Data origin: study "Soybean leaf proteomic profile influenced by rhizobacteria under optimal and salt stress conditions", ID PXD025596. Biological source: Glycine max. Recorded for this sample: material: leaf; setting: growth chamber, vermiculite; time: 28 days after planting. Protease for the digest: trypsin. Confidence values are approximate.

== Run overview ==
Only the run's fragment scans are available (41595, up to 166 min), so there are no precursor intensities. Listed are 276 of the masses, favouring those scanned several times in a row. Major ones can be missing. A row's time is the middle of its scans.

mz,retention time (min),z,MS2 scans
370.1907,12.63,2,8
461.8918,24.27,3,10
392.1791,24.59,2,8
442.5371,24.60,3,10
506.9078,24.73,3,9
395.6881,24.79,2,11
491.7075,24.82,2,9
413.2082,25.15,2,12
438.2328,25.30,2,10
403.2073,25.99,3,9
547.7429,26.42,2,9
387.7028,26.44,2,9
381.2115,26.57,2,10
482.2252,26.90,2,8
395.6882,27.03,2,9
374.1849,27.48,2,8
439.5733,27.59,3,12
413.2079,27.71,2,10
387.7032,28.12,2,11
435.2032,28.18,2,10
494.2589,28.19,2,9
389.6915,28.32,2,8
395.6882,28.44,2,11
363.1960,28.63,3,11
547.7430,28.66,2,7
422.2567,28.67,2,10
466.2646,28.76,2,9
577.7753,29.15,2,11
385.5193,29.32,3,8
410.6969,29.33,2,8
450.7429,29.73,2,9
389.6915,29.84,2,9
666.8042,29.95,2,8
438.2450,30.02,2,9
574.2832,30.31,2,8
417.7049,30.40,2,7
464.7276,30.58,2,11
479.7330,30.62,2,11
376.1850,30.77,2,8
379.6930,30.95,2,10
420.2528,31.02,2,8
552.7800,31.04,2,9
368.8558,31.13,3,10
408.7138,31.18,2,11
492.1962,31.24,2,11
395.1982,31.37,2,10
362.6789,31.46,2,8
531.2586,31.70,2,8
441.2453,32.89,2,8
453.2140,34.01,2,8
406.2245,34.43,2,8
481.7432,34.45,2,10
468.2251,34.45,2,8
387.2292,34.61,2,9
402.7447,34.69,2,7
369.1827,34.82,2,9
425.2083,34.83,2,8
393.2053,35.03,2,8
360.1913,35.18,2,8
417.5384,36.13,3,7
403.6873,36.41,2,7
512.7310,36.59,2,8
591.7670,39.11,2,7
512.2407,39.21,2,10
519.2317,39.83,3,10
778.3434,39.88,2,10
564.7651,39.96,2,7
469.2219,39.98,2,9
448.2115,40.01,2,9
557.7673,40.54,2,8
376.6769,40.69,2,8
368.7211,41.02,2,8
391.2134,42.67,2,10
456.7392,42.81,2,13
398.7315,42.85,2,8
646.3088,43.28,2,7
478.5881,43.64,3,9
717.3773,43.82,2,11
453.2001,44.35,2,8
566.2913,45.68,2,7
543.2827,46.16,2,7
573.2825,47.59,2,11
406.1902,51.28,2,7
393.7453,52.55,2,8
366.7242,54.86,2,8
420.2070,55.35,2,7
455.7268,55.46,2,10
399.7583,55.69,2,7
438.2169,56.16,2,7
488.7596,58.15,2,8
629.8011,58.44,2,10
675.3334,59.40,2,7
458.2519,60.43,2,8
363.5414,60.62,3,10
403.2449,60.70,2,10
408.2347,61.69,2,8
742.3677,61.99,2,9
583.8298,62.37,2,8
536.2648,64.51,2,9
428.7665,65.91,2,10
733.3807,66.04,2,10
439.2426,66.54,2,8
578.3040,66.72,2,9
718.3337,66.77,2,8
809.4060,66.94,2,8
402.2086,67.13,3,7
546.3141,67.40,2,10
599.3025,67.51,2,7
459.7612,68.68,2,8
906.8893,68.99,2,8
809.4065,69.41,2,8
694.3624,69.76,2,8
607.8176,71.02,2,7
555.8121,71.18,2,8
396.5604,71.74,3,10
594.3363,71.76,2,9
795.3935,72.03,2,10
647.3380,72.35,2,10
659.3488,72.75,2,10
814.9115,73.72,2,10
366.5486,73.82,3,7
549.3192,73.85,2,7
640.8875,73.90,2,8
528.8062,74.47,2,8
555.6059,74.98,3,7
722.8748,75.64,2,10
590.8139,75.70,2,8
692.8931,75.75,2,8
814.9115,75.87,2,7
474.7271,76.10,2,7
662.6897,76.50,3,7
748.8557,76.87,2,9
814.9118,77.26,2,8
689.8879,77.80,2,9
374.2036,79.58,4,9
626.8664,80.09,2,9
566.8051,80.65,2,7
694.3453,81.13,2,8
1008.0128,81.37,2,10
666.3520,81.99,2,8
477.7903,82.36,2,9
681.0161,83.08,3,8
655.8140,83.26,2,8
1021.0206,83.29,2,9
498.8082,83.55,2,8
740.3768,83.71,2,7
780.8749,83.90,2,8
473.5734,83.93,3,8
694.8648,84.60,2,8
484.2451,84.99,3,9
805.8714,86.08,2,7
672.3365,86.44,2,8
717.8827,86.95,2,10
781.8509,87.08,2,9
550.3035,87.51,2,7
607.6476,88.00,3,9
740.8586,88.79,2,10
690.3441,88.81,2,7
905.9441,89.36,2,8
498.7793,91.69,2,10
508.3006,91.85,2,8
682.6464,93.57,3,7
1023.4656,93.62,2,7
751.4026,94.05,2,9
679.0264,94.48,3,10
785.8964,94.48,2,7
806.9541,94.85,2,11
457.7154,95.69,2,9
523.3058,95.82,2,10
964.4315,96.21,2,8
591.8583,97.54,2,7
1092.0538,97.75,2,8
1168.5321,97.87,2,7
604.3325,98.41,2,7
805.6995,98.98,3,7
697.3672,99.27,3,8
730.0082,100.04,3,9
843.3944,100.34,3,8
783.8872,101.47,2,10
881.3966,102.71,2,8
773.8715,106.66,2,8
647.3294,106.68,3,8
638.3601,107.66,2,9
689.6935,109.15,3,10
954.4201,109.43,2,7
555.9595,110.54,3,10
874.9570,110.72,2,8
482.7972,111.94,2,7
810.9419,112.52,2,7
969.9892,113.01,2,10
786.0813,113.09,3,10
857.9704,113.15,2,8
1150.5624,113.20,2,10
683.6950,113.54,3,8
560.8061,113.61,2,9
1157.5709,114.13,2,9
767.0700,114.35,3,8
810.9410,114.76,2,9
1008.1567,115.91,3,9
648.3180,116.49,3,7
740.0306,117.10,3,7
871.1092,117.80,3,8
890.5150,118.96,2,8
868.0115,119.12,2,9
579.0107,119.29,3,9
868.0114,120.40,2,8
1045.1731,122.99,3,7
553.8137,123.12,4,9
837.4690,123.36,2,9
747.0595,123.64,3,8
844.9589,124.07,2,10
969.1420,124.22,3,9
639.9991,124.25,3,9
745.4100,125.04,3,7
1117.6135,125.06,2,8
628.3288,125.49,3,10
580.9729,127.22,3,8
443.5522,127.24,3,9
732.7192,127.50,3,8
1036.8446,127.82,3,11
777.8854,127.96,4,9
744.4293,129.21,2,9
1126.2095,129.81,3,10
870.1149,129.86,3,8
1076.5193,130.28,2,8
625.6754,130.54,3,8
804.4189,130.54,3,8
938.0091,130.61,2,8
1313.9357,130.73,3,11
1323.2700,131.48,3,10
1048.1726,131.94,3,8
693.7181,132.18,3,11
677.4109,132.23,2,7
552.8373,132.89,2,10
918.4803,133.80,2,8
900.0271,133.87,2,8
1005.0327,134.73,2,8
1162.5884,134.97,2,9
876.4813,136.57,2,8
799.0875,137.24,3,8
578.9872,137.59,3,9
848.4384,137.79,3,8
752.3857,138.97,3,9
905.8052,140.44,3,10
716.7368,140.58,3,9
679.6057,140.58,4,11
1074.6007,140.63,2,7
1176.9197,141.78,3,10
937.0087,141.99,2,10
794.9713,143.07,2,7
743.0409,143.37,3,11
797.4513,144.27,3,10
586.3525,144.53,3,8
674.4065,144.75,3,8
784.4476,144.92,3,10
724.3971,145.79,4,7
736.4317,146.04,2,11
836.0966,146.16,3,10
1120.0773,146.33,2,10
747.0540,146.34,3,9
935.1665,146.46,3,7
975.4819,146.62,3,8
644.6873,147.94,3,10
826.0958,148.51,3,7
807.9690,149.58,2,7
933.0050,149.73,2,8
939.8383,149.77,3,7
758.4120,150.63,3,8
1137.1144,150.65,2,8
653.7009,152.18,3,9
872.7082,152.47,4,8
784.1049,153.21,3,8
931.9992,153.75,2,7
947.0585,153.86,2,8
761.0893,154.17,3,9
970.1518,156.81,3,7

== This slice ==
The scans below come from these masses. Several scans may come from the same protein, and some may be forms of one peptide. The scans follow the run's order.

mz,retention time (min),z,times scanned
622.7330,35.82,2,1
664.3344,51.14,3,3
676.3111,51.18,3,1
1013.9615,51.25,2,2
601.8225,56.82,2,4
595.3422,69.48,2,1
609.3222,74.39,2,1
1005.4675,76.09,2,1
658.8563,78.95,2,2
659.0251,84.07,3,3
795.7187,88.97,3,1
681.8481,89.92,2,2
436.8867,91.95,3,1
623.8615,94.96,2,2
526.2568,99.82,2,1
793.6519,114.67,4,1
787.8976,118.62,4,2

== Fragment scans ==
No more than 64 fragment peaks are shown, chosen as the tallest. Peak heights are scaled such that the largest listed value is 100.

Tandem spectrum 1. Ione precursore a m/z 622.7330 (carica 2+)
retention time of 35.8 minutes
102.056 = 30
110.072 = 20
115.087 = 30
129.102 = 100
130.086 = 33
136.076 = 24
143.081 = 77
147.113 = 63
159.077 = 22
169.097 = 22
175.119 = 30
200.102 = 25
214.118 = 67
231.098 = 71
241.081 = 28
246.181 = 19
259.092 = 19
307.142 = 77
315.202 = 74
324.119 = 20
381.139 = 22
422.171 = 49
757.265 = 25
Peaks accounted for: 147.113 y1 +K | 307.142 y2 +C[Carbamidomethyl] | 422.171 y3 +D | 757.265 y6 +GMM[Oxidation] | 259.092 b2 +EE | 129.102 y1-H2O | 130.086 y1-NH3 | 241.081 b2-H2O | 102.056 a1 | 231.098 a2 | 159.077 internal TG
Best match: EETGAGMM[Oxidation]DC[Carbamidomethyl]K (0.50) / EETGAGM[Oxidation]MDC[Carbamidomethyl]K (0.50)
The peaks do not settle the modification site.

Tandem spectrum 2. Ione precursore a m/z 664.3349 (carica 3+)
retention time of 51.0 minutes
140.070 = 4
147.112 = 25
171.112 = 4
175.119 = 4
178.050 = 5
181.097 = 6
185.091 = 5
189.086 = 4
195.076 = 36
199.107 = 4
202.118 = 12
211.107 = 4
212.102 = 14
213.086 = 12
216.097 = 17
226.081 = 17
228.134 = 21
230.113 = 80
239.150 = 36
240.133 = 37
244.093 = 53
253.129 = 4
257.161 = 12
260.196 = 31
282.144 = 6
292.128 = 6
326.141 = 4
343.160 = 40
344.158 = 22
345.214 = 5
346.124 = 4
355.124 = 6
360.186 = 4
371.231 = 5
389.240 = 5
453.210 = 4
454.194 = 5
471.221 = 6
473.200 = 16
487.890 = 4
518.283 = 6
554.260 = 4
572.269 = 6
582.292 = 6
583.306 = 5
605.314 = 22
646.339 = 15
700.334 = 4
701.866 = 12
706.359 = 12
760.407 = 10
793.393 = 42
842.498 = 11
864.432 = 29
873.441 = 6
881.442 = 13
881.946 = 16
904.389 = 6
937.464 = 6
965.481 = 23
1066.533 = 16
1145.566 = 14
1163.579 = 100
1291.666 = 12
Peaks accounted for: 147.112 y1 +K | 260.196 y2 +I | 389.240 y3 +E | 518.283 y4 +E | 605.314 y5 +S | 706.359 y6 +T | 793.393 y7 +S | 864.432 y8 +A | 965.481 y9 +T | 1066.533 y10 +T | 1163.579 y11 +P | 582.292 y11^2 | 1291.666 y12 +K | 646.339 y12^2 | 881.442 y16^2 | 230.113 b2 +TQ | 344.158 b3 +N | 473.200 b4 +E | 572.269 b5 +V | 700.334 b6 +Q | 371.231 y3-H2O | 1145.566 y11-H2O | 701.866 y13-NH3^2 | 212.102 b2-H2O | 213.086 b2-NH3 | 326.141 b3-H2O | 554.260 b5-H2O | 202.118 a2 | 171.112 internal PT-CO | 181.097 internal PT-H2O | 189.086 internal ST | 199.107 internal PT | 216.097 internal NE-CO | 226.081 internal NE-H2O | 228.134 internal VQ | 244.093 internal NE | 257.161 internal QK | 343.160 internal NEV | 346.124 internal SEE | 471.221 internal QNEV | 881.946 y16^2+i
Best match: TQNEVQKPTTASTSEEIK (0.99)

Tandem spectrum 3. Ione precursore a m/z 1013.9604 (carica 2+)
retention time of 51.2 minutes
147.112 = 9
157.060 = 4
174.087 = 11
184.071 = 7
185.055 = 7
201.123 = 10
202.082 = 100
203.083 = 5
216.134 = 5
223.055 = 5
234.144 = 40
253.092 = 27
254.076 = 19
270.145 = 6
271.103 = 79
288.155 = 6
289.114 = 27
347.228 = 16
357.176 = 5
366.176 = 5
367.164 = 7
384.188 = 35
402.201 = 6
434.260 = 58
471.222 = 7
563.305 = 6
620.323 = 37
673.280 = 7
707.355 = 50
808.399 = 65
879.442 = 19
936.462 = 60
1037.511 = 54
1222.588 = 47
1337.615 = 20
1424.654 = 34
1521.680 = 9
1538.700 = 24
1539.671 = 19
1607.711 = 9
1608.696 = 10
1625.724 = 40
Peaks accounted for: 147.112 y1 +K | 234.144 y2 +S | 347.228 y3 +L | 434.260 y4 +S | 563.305 y5 +E | 620.323 y6 +G | 707.355 y7 +S | 808.399 y8 +T | 879.442 y9 +A | 936.462 y10 +G | 1037.511 y11 +T | 1222.588 y13 +GQ | 1337.615 y14 +D | 1424.654 y15 +S | 1538.700 y16 +N | 1625.724 y17 +S | 202.082 b2 +NS | 289.114 b3 +S | 402.201 b4 +L | 216.134 y2-H2O | 1607.711 y17-H2O | 1608.696 y17-NH3 | 184.071 b2-H2O | 185.055 b2-NH3 | 271.103 b3-H2O | 384.188 b4-H2O | 471.222 b5-H2O | 673.280 b7-NH3 | 174.087 a2 | 201.123 internal SL | 270.145 internal SSL-H2O | 288.155 internal SSL | 203.083 b2+i
Best match: NSSLSNSDGQTGATSGESLSK (0.99)

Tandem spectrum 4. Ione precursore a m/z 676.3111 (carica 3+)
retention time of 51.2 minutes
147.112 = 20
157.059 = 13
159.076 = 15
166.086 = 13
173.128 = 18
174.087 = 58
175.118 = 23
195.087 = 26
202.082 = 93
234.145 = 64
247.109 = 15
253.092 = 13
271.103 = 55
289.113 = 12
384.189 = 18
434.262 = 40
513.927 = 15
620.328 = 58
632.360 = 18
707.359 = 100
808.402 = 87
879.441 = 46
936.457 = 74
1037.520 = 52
Same neutral mass as scan 3, at another charge and at about the same time. Shared peaks include that scan's y2, y4, y6, y7, y8, y9, y10 and y11.
Peaks accounted for: 147.112 y1 +K | 234.145 y2 +S | 434.262 y4 +SL | 620.328 y6 +GE | 707.359 y7 +S | 808.402 y8 +T | 879.441 y9 +A | 936.457 y10 +G | 1037.520 y11 +T | 202.082 b2 +NS | 289.113 b3 +S | 271.103 b3-H2O | 384.189 b4-H2O | 174.087 a2 | 159.076 internal TG
Best match: NSSLSNSDGQTGATSGESLSK (0.99)

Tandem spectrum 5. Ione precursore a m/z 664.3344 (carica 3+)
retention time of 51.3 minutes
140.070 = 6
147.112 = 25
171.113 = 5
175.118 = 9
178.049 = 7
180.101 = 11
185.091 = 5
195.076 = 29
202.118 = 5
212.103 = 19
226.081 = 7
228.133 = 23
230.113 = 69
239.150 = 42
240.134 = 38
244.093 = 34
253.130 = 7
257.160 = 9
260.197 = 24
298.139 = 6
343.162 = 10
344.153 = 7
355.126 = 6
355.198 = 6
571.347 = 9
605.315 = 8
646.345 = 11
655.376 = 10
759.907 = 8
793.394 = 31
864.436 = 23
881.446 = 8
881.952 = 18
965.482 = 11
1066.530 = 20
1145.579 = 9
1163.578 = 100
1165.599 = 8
The same precursor as scan 2 and at about the same time. Recurring here: that scan's y5, y7, y8, y9, y10, y11, y12^2 and y16^2.
Peaks accounted for: 147.112 y1 +K | 260.197 y2 +I | 605.315 y5 +SEE | 793.394 y7 +ST | 864.436 y8 +A | 965.482 y9 +T | 1066.530 y10 +T | 1163.578 y11 +P | 646.345 y12^2 +K | 759.907 y14^2 +VQ | 881.446 y16^2 +NE | 230.113 b2 +TQ | 344.153 b3 +N | 1145.579 y11-H2O | 212.103 b2-H2O | 202.118 a2 | 226.081 internal NE-H2O | 228.133 internal VQ | 244.093 internal NE | 257.160 internal QK | 343.162 internal NEV
Best match: TQNEVQKPTTASTSEEIK (0.99)

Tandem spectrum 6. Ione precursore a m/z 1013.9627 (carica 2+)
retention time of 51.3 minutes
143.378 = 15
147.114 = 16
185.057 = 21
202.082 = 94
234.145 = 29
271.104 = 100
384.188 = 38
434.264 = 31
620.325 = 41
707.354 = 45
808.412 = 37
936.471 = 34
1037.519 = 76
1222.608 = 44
Same neutral mass as scan 4, in a different charge state and at about the same time. Shared peaks include that scan's y1, y2, y4, y6, y7, y8, y10 and y11.
Peaks accounted for: 147.114 y1 +K | 234.145 y2 +S | 434.264 y4 +SL | 620.325 y6 +GE | 707.354 y7 +S | 808.412 y8 +T | 936.471 y10 +GA | 1037.519 y11 +T | 1222.608 y13 +GQ | 202.082 b2 +NS | 185.057 b2-NH3 | 271.104 b3-H2O | 384.188 b4-H2O
Best match: NSSLSNSDGQTGATSGESLSK (0.98)

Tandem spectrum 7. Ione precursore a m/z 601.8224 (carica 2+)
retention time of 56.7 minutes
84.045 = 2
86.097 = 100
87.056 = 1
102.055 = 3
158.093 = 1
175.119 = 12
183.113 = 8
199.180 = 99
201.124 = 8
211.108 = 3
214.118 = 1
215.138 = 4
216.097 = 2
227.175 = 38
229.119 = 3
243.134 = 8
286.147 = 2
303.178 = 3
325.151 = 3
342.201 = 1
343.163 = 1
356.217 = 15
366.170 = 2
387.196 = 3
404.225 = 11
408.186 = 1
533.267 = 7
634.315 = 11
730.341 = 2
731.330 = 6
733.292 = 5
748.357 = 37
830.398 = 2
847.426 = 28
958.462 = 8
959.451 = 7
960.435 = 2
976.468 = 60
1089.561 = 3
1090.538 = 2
Peaks accounted for: 175.119 y1 +R | 303.178 y2 +Q | 404.225 y3 +T | 533.267 y4 +E | 634.315 y5 +T | 748.357 y6 +N | 847.426 y7 +V | 976.468 y8 +E | 1089.561 y9 +I | 227.175 b2 +LI | 356.217 b3 +E | 158.093 y1-NH3 | 286.147 y2-NH3 | 387.196 y3-NH3 | 730.341 y6-H2O | 731.330 y6-NH3 | 366.170 y6-NH3^2 | 830.398 y7-NH3 | 958.462 y8-H2O | 959.451 y8-NH3 | 199.180 a2 | 201.124 internal EV-CO | 211.108 internal EV-H2O | 214.118 internal VN | 215.138 internal IE-CO | 216.097 internal NT | 229.119 internal EV | 243.134 internal IE | 325.151 internal EVN-H2O | 342.201 internal IEV | 343.163 internal EVN | 84.045 imm E-H2O | 86.097 imm L/I | 87.056 imm N | 102.055 imm E
Best match: LIEVNTETQR (0.99)

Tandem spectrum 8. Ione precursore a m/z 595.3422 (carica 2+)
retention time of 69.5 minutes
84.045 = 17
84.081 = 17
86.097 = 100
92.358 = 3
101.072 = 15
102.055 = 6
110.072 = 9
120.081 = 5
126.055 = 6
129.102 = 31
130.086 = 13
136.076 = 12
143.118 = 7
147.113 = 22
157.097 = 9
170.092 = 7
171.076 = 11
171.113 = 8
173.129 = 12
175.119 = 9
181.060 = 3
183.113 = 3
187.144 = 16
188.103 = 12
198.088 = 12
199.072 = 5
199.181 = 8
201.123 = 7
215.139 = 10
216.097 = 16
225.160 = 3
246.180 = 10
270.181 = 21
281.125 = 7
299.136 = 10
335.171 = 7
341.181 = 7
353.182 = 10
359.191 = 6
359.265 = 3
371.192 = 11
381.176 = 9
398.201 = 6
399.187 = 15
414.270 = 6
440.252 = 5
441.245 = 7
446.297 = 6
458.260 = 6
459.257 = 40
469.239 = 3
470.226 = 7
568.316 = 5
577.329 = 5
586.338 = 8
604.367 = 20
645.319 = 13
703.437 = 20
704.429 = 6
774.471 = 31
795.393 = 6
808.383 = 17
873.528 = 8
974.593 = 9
Peaks accounted for: 147.113 y1 +K | 246.180 y2 +V | 359.265 y3 +L | 446.297 y4 +S | 604.367 y6 +SA | 703.437 y7 +V | 774.471 y8 +A | 873.528 y9 +V | 974.593 y10 +T | 216.097 b2 +QS | 129.102 y1-H2O | 130.086 y1-NH3 | 198.088 b2-H2O | 199.072 b2-NH3 | 299.136 b3-H2O | 398.201 b4-H2O | 399.187 b4-NH3 | 469.239 b5-H2O | 470.226 b5-NH3 | 101.072 a1 | 188.103 a2 | 586.338 prec-H2O^2 | 143.118 internal VA-CO | 171.113 internal VA | 173.129 internal TV-CO | 183.113 internal TV-H2O | 201.123 internal TV | 359.191 internal STVA | 84.045 imm Q-NH3 | 84.081 imm K-NH3 | 86.097 imm L/I
Best match: QSTVAVSASLVK (0.99)
Probably mixed in: GVILYGEPGTGK (2+, m/z 595.82): 157.097 b2 | 270.181 b3 | 459.257 y5 | 645.319 y7 | 808.383 y8

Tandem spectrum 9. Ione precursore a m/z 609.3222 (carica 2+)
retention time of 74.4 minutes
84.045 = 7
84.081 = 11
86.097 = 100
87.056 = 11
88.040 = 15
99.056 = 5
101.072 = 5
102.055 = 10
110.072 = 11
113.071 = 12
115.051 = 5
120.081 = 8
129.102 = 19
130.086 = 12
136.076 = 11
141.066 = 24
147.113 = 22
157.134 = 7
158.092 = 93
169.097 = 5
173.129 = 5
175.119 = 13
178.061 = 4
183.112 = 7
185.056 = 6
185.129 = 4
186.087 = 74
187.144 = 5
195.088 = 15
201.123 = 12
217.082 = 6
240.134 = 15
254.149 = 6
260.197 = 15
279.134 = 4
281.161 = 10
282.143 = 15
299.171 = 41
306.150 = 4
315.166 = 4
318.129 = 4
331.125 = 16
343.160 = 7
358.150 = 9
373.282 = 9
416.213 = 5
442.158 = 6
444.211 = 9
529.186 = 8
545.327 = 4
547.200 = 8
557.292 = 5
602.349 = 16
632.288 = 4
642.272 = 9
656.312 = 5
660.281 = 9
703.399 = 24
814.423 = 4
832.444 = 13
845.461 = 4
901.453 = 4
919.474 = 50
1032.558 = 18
Peaks accounted for: 147.113 y1 +K | 260.197 y2 +I | 373.282 y3 +I | 545.327 y5 +GD | 602.349 y6 +G | 703.399 y7 +T | 832.444 y8 +E | 919.474 y9 +S | 1032.558 y10 +L | 186.087 b2 +NA | 299.171 b3 +L | 129.102 y1-H2O | 130.086 y1-NH3 | 814.423 y8-H2O | 281.161 b3-H2O | 282.143 b3-NH3 | 87.056 a1 | 158.092 a2 | 115.051 internal GG | 157.134 internal AL-CO | 173.129 internal LS-CO | 183.112 internal LS-H2O | 185.129 internal AL | 201.123 internal LS | 217.082 internal SE | 318.129 internal SET | 331.125 internal TGGD | 343.160 internal GGDI | 84.045 imm E-H2O | 84.081 imm K-NH3 | 86.097 imm L/I | 88.040 imm D | 102.055 imm E
Best match: NALSETGGDIIK (0.99)

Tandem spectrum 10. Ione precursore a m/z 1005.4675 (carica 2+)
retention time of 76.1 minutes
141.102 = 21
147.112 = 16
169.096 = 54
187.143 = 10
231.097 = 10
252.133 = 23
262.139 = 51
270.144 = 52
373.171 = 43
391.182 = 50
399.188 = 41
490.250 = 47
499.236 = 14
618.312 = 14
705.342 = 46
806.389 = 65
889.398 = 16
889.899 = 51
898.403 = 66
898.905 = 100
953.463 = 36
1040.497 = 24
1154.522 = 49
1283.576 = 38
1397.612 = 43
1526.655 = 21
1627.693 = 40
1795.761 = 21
Peaks accounted for: 147.112 y1 +K | 262.139 y2 +D | 391.182 y3 +E | 490.250 y4 +V | 618.312 y5 +Q | 705.342 y6 +S | 806.389 y7 +T | 953.463 y8 +F | 1040.497 y9 +S | 1154.522 y10 +N | 1283.576 y11 +E | 1397.612 y12 +N | 1526.655 y13 +E | 1627.693 y14 +T | 898.403 y16^2 +PA | 373.171 y3-H2O | 889.398 y16-H2O^2 | 889.899 y16-NH3^2 | 187.143 a2 | 141.102 internal PA-CO | 169.096 internal PA | 231.097 internal TE | 252.133 internal TPA-H2O | 270.144 internal TPA | 399.188 internal PATE | 898.905 y16^2+i
Best match: LTPATENENSFTSQVEDK (0.99)

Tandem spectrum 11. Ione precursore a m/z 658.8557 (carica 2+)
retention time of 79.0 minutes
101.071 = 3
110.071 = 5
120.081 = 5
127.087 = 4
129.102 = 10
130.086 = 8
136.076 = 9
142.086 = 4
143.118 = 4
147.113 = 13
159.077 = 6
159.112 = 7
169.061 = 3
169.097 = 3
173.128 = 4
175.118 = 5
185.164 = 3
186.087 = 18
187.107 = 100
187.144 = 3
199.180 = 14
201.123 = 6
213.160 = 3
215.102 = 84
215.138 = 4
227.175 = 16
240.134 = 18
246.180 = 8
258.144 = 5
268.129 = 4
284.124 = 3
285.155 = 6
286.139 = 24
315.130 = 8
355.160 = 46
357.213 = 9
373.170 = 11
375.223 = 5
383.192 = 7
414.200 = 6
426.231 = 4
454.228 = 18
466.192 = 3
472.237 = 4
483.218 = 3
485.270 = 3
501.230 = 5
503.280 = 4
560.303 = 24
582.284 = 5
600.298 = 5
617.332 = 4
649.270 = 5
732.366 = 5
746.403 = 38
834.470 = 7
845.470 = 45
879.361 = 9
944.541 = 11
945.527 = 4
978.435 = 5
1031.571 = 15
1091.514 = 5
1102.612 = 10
Peaks accounted for: 147.113 y1 +K | 246.180 y2 +V | 375.223 y3 +E | 503.280 y4 +Q | 560.303 y5 +G | 746.403 y7 +SV | 845.470 y8 +V | 944.541 y9 +V | 1031.571 y10 +S | 1102.612 y11 +A | 215.102 b2 +DV | 286.139 b3 +A | 373.170 b4 +S | 472.237 b5 +V | 129.102 y1-H2O | 130.086 y1-NH3 | 357.213 y3-H2O | 485.270 y4-H2O | 268.129 b3-H2O | 355.160 b4-H2O | 454.228 b5-H2O | 187.107 a2 | 258.144 a3 | 159.077 internal AS | 186.087 internal GQ | 285.155 internal VGQ | 315.130 internal GQE | 414.200 internal VGQE | 101.071 imm Q
Best match: DVASVVSVGQEVK (0.99)

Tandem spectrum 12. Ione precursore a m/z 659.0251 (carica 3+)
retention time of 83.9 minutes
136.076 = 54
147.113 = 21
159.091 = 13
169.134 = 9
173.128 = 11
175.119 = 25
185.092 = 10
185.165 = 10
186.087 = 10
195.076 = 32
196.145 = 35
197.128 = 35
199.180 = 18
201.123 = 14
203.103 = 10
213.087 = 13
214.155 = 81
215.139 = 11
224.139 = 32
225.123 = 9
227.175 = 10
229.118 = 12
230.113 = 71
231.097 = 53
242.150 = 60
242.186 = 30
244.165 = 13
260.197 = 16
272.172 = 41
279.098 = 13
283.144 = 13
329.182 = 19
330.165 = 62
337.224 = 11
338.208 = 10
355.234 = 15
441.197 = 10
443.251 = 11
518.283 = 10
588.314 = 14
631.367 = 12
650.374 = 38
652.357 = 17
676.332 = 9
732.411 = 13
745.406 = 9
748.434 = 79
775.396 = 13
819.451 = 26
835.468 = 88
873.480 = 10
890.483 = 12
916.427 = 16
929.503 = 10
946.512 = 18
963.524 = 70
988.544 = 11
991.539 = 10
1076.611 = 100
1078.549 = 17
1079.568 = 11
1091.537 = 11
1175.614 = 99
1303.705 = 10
Peaks accounted for: 147.113 y1 +K | 260.197 y2 +I | 518.283 y4 +EE | 631.367 y5 +L | 732.411 y6 +T | 819.451 y7 +S | 890.483 y8 +A | 991.539 y9 +T | 1078.549 y10 +S | 1175.614 y11 +P | 588.314 y11^2 | 1303.705 y12 +K | 652.357 y12^2 | 873.480 y16^2 | 230.113 b2 +TQ | 242.186 y2-H2O | 213.087 b2-NH3 | 330.165 internal TEV | 443.251 internal TEVL
Best match: TQTEVLKPSTASTLEEIK (0.99)
Probably mixed in: QIIQSPTYIVR (2+, m/z 659.38): 175.119 y1 | 242.150 b2 | 355.234 b3 | 748.434 y6 | 835.468 y7 | 963.524 y8 | 1076.611 y9

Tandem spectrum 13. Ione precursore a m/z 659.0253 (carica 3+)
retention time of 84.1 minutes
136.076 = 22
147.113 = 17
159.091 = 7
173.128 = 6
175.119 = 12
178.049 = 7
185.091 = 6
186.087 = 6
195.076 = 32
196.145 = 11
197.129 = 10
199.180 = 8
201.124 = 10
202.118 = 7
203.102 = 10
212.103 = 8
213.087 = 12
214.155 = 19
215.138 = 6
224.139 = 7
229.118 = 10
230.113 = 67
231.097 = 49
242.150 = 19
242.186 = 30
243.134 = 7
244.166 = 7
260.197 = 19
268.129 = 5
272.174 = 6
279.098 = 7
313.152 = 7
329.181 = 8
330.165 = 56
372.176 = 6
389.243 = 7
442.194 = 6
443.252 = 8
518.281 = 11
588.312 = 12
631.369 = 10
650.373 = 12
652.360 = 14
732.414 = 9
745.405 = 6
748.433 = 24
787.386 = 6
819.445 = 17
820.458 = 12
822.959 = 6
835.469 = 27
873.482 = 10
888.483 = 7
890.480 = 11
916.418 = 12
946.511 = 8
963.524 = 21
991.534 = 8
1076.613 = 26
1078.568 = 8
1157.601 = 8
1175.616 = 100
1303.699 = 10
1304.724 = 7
The same precursor as scan 12 and at about the same time. Shared peaks include that scan's y8, y9, y10, y11, y11^2, y12, y12^2 and y16^2.
Peaks accounted for: 147.113 y1 +K | 260.197 y2 +I | 389.243 y3 +E | 518.281 y4 +E | 631.369 y5 +L | 732.414 y6 +T | 819.445 y7 +S | 890.480 y8 +A | 991.534 y9 +T | 1078.568 y10 +S | 1175.616 y11 +P | 588.312 y11^2 | 1303.699 y12 +K | 652.360 y12^2 | 822.959 y15^2 +EVL | 873.482 y16^2 +T | 230.113 b2 +TQ | 242.186 y2-H2O | 1157.601 y11-H2O | 212.103 b2-H2O | 213.087 b2-NH3 | 313.152 b3-H2O | 442.194 b4-H2O | 202.118 a2 | 185.091 internal PS | 197.129 internal TL-H2O | 201.124 internal EV-CO | 203.102 internal TE-CO | 215.138 internal TL | 229.118 internal EV | 231.097 internal TE | 243.134 internal LE | 330.165 internal TEV | 372.176 internal LEE | 443.252 internal TEVL
Best match: TQTEVLKPSTASTLEEIK (0.99)
Probably mixed in: QIIQSPTYIVR (2+, m/z 659.38): 175.119 y1 | 242.150 b2 | 748.433 y6 | 835.469 y7 | 963.524 y8 | 1076.613 y9

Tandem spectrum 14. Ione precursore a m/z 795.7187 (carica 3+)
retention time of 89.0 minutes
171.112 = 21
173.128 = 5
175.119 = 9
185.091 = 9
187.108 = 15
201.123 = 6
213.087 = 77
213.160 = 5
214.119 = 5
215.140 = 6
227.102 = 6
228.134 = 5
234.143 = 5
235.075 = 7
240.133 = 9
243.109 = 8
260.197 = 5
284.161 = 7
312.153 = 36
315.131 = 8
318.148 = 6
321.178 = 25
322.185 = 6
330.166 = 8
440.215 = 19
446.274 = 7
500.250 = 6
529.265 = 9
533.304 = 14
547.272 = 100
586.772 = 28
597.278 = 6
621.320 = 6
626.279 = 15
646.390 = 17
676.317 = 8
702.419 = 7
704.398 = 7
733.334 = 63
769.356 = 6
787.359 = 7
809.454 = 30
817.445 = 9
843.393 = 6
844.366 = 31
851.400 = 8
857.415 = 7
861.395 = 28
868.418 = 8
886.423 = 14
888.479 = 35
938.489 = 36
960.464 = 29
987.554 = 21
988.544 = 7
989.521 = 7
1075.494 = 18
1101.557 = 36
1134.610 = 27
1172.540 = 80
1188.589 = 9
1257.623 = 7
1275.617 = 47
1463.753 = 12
Peaks accounted for: 234.143 y2 +SK | 321.178 y3 +S | 547.272 y5 +PE | 676.317 y6 +E | 733.334 y7 +G | 861.395 y8 +Q | 960.464 y9 +V | 1075.494 y10 +D | 1172.540 y11 +P | 586.772 y11^2 | 500.250 b5 | 787.359 b8 +GET | 886.423 b9 +V | 529.265 y5-H2O | 843.393 y8-H2O | 844.366 y8-NH3 | 240.133 b3-H2O | 769.356 b8-H2O | 868.418 b9-H2O | 173.128 internal TV-CO | 185.091 internal PD-CO | 201.123 internal TV | 213.087 internal PD | 213.160 internal VL | 214.119 internal VN | 227.102 internal EP | 228.134 internal VQ | 243.109 internal NQ | 312.153 internal DVP | 315.131 internal QGE | 330.166 internal ETV | 440.215 internal PDVQ | 626.279 internal PDVQGE
Best match: GTVNQGETVLDVPDVQGEPESSK (0.99)

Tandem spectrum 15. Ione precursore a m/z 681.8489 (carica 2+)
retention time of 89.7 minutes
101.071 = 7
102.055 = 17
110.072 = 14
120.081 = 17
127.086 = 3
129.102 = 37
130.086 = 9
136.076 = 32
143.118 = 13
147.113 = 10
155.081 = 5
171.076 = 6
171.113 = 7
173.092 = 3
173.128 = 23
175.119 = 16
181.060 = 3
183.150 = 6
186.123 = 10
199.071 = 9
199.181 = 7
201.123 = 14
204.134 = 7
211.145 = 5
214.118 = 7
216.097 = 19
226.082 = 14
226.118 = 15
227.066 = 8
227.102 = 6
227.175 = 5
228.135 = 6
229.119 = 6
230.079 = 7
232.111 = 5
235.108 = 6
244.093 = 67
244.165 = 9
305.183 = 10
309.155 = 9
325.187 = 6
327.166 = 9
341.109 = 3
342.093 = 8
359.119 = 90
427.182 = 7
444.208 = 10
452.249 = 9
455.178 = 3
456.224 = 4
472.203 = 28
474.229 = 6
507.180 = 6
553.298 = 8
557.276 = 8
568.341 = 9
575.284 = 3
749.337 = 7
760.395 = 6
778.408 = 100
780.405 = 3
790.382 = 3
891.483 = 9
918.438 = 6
Peaks accounted for: 147.113 y1 +K | 204.134 y2 +G | 305.183 y3 +T | 452.249 y4 +F | 553.298 y5 +T | 778.408 y8 +PGA | 244.093 b2 +NE | 359.119 b3 +D | 472.203 b4 +L | 129.102 y1-H2O | 130.086 y1-NH3 | 186.123 y2-H2O | 760.395 y8-H2O | 226.082 b2-H2O | 227.066 b2-NH3 | 341.109 b3-H2O | 342.093 b3-NH3 | 455.178 b4-NH3 | 216.097 a2 | 444.208 a4 | 127.086 internal PG-CO | 155.081 internal PG | 173.092 internal AT | 183.150 internal LP-CO | 199.181 internal LL-CO | 201.123 internal DL-CO | 211.145 internal LP | 226.118 internal PGA | 227.175 internal LL | 229.119 internal DL | 327.166 internal PGAT | 575.284 internal PGATFT | 102.055 imm E | 120.081 imm F
Best match: NEDLLPGATFTGK (0.50) / NEDLIPGATFTGK (0.50)
The sequence fits with Ile and with Leu.

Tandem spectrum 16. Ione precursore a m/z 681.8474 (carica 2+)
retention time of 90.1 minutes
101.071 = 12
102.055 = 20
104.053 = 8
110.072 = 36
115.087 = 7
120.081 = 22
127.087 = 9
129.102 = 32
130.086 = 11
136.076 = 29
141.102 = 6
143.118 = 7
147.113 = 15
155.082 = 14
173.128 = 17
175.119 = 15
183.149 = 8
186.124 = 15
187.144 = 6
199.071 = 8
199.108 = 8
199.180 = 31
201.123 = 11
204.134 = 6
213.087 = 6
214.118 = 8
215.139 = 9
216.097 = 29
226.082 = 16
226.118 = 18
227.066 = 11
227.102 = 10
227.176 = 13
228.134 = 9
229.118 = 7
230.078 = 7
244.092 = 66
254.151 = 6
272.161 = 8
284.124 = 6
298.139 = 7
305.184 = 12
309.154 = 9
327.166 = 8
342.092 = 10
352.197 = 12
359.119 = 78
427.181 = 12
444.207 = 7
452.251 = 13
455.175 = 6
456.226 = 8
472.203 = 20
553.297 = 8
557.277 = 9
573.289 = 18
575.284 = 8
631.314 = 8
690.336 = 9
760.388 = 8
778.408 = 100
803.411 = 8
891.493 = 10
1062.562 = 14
Peaks accounted for: 147.113 y1 +K | 204.134 y2 +G | 305.184 y3 +T | 452.251 y4 +F | 553.297 y5 +T | 778.408 y8 +PGA | 891.493 y9 +L | 244.092 b2 +NE | 359.119 b3 +D | 472.203 b4 +L | 129.102 y1-H2O | 130.086 y1-NH3 | 186.124 y2-H2O | 226.082 b2-H2O | 227.066 b2-NH3 | 342.092 b3-NH3 | 455.175 b4-NH3 | 216.097 a2 | 444.207 a4 | 127.087 internal PG-CO | 155.082 internal PG | 199.180 internal LL-CO | 201.123 internal DL-CO | 226.118 internal PGA | 227.176 internal LL | 229.118 internal DL | 327.166 internal PGAT | 575.284 internal PGATFT | 102.055 imm E | 120.081 imm F
Best match: NEDLLPGATFTGK (0.50) / NEDLIPGATFTGK (0.50)
The sequence fits with Ile and with Leu.

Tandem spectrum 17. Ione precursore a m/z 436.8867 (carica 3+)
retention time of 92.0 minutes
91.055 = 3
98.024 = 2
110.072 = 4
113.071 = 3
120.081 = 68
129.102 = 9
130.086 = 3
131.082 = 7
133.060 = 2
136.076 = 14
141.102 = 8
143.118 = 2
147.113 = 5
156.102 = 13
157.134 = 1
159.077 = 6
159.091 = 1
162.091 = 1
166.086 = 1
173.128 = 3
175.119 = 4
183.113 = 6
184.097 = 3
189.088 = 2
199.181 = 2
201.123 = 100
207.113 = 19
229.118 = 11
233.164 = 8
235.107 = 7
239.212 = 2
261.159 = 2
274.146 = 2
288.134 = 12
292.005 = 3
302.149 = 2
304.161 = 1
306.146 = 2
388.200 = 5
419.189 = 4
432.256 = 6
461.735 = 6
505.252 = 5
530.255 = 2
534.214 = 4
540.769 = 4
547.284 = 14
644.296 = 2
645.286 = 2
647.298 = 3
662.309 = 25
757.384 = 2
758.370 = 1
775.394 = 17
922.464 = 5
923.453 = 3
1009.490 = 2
Peaks accounted for: 147.113 y1 +K | 432.256 y3 +RE | 547.284 y4 +D | 274.146 y4^2 | 662.309 y5 +D | 775.394 y6 +L | 388.200 y6^2 | 922.464 y7 +F | 461.735 y7^2 | 1009.490 y8 +S | 505.252 y8^2 | 540.769 y9^2 +A | 229.118 b2 +DI | 129.102 y1-H2O | 130.086 y1-NH3 | 530.255 y4-NH3 | 644.296 y5-H2O | 645.286 y5-NH3 | 757.384 y6-H2O | 758.370 y6-NH3 | 201.123 a2 | 131.082 internal AS-CO | 159.077 internal AS | 207.113 internal SF-CO | 233.164 internal FL-CO | 235.107 internal SF | 261.159 internal FL | 288.134 internal ASF-H2O | 306.146 internal ASF | 120.081 imm F
Best match: DIASFLDDREK (0.99)

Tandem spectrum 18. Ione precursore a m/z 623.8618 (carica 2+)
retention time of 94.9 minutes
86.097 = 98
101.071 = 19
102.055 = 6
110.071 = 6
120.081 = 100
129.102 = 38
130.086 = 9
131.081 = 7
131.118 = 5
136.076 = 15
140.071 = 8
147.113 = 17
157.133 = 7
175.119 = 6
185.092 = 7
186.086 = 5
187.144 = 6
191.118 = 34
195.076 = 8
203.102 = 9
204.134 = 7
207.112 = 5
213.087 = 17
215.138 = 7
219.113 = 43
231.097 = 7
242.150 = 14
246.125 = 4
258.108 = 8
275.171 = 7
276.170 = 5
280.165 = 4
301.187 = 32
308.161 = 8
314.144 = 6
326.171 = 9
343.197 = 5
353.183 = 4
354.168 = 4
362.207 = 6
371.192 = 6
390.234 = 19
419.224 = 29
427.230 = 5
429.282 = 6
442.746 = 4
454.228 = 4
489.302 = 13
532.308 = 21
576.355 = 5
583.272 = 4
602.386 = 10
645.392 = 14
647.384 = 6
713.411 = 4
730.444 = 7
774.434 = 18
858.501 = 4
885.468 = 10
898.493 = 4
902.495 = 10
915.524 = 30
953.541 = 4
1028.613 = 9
Peaks accounted for: 147.113 y1 +K | 390.234 y4 +GSV | 489.302 y5 +V | 602.386 y6 +L | 730.444 y7 +Q | 858.501 y8 +Q | 915.524 y9 +G | 1028.613 y10 +I | 219.113 b2 +FA | 129.102 y1-H2O | 130.086 y1-NH3 | 713.411 y7-NH3 | 898.493 y9-NH3 | 191.118 a2 | 186.086 internal GQ | 242.150 internal QL | 314.144 internal GQQ | 343.197 internal VGSV | 427.230 internal IGQQ | 86.097 imm L/I | 101.071 imm Q | 120.081 imm F
Best match: FAIGQQLVGSVK (0.99)
Probably mixed in: ETLQEIIGSGAK (2+, m/z 623.34): 231.097 b2 | 275.171 y3 | 419.224 y5 | 532.308 y6 | 645.392 y7 | 774.434 y8 | 902.495 y9

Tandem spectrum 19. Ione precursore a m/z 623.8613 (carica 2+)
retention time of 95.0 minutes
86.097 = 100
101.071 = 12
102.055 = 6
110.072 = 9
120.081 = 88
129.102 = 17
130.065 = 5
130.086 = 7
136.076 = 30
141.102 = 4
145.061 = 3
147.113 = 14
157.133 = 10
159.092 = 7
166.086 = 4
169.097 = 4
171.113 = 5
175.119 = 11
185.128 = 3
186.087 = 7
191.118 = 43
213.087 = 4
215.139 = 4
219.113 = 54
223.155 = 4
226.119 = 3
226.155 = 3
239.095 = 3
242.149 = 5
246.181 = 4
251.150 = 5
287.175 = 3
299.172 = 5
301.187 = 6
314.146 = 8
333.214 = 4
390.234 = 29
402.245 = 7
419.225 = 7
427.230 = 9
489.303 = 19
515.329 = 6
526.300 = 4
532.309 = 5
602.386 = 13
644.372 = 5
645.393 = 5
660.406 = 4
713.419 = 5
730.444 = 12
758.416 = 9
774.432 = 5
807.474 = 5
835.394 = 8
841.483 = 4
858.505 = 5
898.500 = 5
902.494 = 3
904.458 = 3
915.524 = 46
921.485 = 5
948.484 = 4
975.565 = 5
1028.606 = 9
The same precursor as scan 18 and at about the same time. Recurring here: that scan's y1, y4, y5, y6, y7, y8, y9 and y10.
Peaks accounted for: 147.113 y1 +K | 246.181 y2 +V | 333.214 y3 +S | 390.234 y4 +G | 489.303 y5 +V | 602.386 y6 +L | 730.444 y7 +Q | 858.505 y8 +Q | 915.524 y9 +G | 1028.606 y10 +I | 219.113 b2 +FA | 758.416 b7 | 129.102 y1-H2O | 130.086 y1-NH3 | 713.419 y7-NH3 | 841.483 y8-NH3 | 898.500 y9-NH3 | 191.118 a2 | 145.061 internal GS | 157.133 internal AI-CO | 171.113 internal IG | 185.128 internal AI | 186.087 internal GQ | 242.149 internal QL | 299.172 internal IGQ | 314.146 internal GQQ | 427.230 internal IGQQ | 86.097 imm L/I | 101.071 imm Q | 120.081 imm F
Best match: FAIGQQLVGSVK (0.99)
Probably mixed in: ETLQEIIGSGAK (2+, m/z 623.34): 419.225 y5 | 532.309 y6 | 645.393 y7 | 774.432 y8 | 902.494 y9

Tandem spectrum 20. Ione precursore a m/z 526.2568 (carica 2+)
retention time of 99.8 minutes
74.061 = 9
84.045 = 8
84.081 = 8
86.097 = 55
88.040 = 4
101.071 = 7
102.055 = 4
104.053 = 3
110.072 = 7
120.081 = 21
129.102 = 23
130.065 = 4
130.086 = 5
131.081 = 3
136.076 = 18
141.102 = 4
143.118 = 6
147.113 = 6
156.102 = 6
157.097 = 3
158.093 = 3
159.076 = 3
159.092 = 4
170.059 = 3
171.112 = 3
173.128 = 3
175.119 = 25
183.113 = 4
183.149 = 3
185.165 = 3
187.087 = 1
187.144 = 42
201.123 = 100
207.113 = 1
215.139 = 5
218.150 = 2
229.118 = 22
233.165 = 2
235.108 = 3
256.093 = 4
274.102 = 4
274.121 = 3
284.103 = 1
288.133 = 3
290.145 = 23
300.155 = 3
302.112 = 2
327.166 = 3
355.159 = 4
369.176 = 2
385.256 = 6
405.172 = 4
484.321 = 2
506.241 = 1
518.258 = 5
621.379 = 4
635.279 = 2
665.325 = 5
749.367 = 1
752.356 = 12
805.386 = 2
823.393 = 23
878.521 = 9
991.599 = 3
Against scan 17, this peptide measures about 257.14 Da lighter. The peaks in common include that scan's b2. Moved by the same mass: that scan's y3 to 175.119 (y1 here), y4 to 290.145 (y2 here), y5 to 405.172 (y3 here), y6 to 518.258 (y4 here), y7 to 665.325 (y5 here).
Peaks accounted for: 175.119 y1 +R | 290.145 y2 +D | 405.172 y3 +D | 518.258 y4 +L | 665.325 y5 +F | 752.356 y6 +S | 823.393 y7 +A | 229.118 b2 +DI | 300.155 b3 +A | 158.093 y1-NH3 | 805.386 y7-H2O | 369.176 b4-H2O | 88.040 a1 | 201.123 a2 | 131.081 internal AS-CO | 159.076 internal AS | 207.113 internal SF-CO | 235.108 internal SF | 86.097 imm L/I | 120.081 imm F
Best match: DIASFLDDR (0.99)

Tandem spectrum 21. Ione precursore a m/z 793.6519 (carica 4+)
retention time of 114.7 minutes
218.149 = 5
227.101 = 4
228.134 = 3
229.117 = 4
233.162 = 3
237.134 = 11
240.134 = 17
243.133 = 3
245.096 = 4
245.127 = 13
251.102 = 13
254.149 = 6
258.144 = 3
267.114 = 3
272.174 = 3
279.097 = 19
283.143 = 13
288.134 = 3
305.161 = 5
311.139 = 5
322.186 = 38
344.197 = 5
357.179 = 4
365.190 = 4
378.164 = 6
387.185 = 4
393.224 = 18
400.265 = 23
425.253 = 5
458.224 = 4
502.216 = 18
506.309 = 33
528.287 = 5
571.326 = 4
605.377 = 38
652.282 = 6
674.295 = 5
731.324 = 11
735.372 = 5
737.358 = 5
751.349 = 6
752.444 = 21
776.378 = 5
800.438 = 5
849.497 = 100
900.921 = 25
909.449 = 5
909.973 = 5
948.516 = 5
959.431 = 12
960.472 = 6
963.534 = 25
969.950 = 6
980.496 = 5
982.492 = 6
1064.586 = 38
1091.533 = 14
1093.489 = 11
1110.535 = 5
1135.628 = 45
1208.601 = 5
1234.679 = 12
Peaks accounted for: 322.186 y2 +FR | 393.224 y3 +A | 506.309 y4 +L | 605.377 y5 +V | 752.444 y6 +F | 849.497 y7 +P | 425.253 y7^2 | 963.534 y8 +N | 1064.586 y9 +T | 1135.628 y10 +A | 258.144 b2 +KE | 387.185 b3 +E | 502.216 b4 +D | 674.295 b6 +TA | 731.324 b7 +G | 959.431 b9 +LD | 900.921 b17^2 | 305.161 y2-NH3 | 240.134 b2-H2O | 229.117 internal LD | 237.134 internal VH | 245.127 internal PF | 344.197 internal PFV | 357.179 internal AGLD
Best match: KEEDTAGLDSTFNHGVVHVATNPFVLAFR (0.99)

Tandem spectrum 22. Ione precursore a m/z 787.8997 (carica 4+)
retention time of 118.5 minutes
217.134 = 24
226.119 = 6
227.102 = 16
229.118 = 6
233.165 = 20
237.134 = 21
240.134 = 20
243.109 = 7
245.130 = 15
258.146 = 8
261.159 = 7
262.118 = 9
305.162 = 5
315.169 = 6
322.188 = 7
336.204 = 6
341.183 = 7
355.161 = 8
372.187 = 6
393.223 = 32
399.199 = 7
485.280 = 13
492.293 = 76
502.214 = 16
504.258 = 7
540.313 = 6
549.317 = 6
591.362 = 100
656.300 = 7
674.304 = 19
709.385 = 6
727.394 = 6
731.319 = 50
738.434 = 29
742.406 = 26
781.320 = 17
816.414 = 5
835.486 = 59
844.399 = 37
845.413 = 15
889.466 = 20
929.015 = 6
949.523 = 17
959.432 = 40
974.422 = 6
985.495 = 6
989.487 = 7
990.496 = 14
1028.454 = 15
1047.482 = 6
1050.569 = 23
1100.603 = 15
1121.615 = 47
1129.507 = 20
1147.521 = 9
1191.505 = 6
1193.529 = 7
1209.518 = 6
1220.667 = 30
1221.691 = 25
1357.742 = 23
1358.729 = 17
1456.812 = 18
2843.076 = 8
Peaks accounted for: 322.188 y2 +FR | 393.223 y3 +A | 492.293 y4 +V | 591.362 y5 +V | 738.434 y6 +F | 835.486 y7 +P | 949.523 y8 +N | 1050.569 y9 +T | 1121.615 y10 +A | 1220.667 y11 +V | 1357.742 y12 +H | 1456.812 y13 +V | 258.146 b2 +KE | 502.214 b4 +ED | 674.304 b6 +TA | 731.319 b7 +G | 844.399 b8 +L | 959.432 b9 +D | 1147.521 b11 +ST | 305.162 y2-NH3 | 240.134 b2-H2O | 656.300 b6-H2O | 1028.454 b10-H2O | 1129.507 b11-H2O | 816.414 a8 | 217.134 internal PF-CO | 229.118 internal LD | 237.134 internal VH | 243.109 internal NQ | 245.130 internal PF | 262.118 internal FN | 336.204 internal VVH | 399.199 internal NQGV
Best match: KEEDTAGLDSTFNQGVVHVATNPFVVAFR (0.99)

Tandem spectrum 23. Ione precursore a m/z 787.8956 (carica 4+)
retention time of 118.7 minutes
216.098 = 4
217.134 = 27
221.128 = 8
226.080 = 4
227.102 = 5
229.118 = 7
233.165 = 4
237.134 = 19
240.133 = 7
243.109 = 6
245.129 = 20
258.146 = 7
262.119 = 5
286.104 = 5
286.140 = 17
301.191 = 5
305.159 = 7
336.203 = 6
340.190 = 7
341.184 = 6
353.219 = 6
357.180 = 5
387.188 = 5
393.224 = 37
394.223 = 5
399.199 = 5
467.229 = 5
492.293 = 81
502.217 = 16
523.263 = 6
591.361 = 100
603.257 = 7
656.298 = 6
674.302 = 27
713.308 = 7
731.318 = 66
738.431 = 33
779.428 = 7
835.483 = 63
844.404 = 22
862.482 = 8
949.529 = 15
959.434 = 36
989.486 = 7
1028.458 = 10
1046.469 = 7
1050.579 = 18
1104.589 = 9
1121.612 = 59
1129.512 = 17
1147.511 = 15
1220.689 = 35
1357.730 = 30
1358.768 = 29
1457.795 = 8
The same precursor as scan 22 and at about the same time. Shared peaks include that scan's y5, y6, y7, y8, y9, y10, y11 and y12.
Peaks accounted for: 393.224 y3 +AFR | 492.293 y4 +V | 591.361 y5 +V | 738.431 y6 +F | 835.483 y7 +P | 949.529 y8 +N | 1050.579 y9 +T | 1121.612 y10 +A | 1220.689 y11 +V | 1357.730 y12 +H | 258.146 b2 +KE | 387.188 b3 +E | 502.217 b4 +D | 603.257 b5 +T | 674.302 b6 +A | 731.318 b7 +G | 844.404 b8 +L | 959.434 b9 +D | 1046.469 b10 +S | 1147.511 b11 +T | 305.159 y2-NH3 | 1104.589 y10-NH3 | 862.482 y16-NH3^2 | 240.133 b2-H2O | 656.298 b6-H2O | 713.308 b7-H2O | 1028.458 b10-H2O | 1129.512 b11-H2O | 216.098 internal TN | 217.134 internal PF-CO | 229.118 internal LD | 237.134 internal VH | 243.109 internal NQ | 245.129 internal PF | 262.119 internal FN | 286.140 internal GLD | 336.203 internal VVH | 357.180 internal AGLD | 399.199 internal NQGV
Best match: KEEDTAGLDSTFNQGVVHVATNPFVVAFR (0.99)

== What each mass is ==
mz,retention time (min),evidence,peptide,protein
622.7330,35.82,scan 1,EETGAGMM[Oxidation]DC[Carbamidomethyl]K (site uncertain),"Elongation factor Ts, mitochondrial (I1L4K9)"
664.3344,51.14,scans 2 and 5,TQNEVQKPTTASTSEEIK,"a variant or close relative of Elongation factor Ts, mitochondrial (I1L4K9)"
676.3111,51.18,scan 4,NSSLSNSDGQTGATSGESLSK,"Elongation factor Ts, mitochondrial (I1L4K9)"
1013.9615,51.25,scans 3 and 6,NSSLSNSDGQTGATSGESLSK,"Elongation factor Ts, mitochondrial (I1L4K9)"
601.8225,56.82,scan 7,LIEVNTETQR,"Elongation factor Ts, mitochondrial (I1L4K9)"
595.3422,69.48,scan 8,QSTVAVSASLVK,"a variant or close relative of Elongation factor Ts, mitochondrial (I1L4K9)"
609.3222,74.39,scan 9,NALSETGGDIIK,"Elongation factor Ts, mitochondrial (I1L4K9)"
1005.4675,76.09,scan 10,LTPATENENSFTSQVEDK,"a variant or close relative of Elongation factor Ts, mitochondrial (I1L4K9)"
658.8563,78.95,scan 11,DVASVVSVGQEVK,"Elongation factor Ts, mitochondrial (I1L4K9)"
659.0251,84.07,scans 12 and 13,TQTEVLKPSTASTLEEIK,"Elongation factor Ts, mitochondrial (I1L4K9)"
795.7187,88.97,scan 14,GTVNQGETVLDVPDVQGEPESSK,"Elongation factor Ts, mitochondrial (I1L4K9)"
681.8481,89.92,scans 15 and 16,NEDLLPGATFTGK (I or L uncertain),"Elongation factor Ts, mitochondrial (I1L4K9)"
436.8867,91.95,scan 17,DIASFLDDREK,"Elongation factor Ts, mitochondrial (I1L4K9)"
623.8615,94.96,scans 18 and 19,FAIGQQLVGSVK,"Elongation factor Ts, mitochondrial (I1L4K9)"
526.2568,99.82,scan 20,DIASFLDDR,"Elongation factor Ts, mitochondrial (I1L4K9)"
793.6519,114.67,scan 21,KEEDTAGLDSTFNHGVVHVATNPFVLAFR,"a variant or close relative of Elongation factor Ts, mitochondrial (I1L4K9)"
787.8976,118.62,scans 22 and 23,KEEDTAGLDSTFNQGVVHVATNPFVVAFR,"Elongation factor Ts, mitochondrial (I1L4K9)"

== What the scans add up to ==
- Scans 1, 2, 3, 4, 5, 6, 7, 8, 9, 10, 11, 12, 13, 14, 15, 16, 17, 18, 19, 20, 21, 22 and 23: 16 peptides of Elongation factor Ts, mitochondrial (LOC100804285, I1L4K9) or of its close relatives.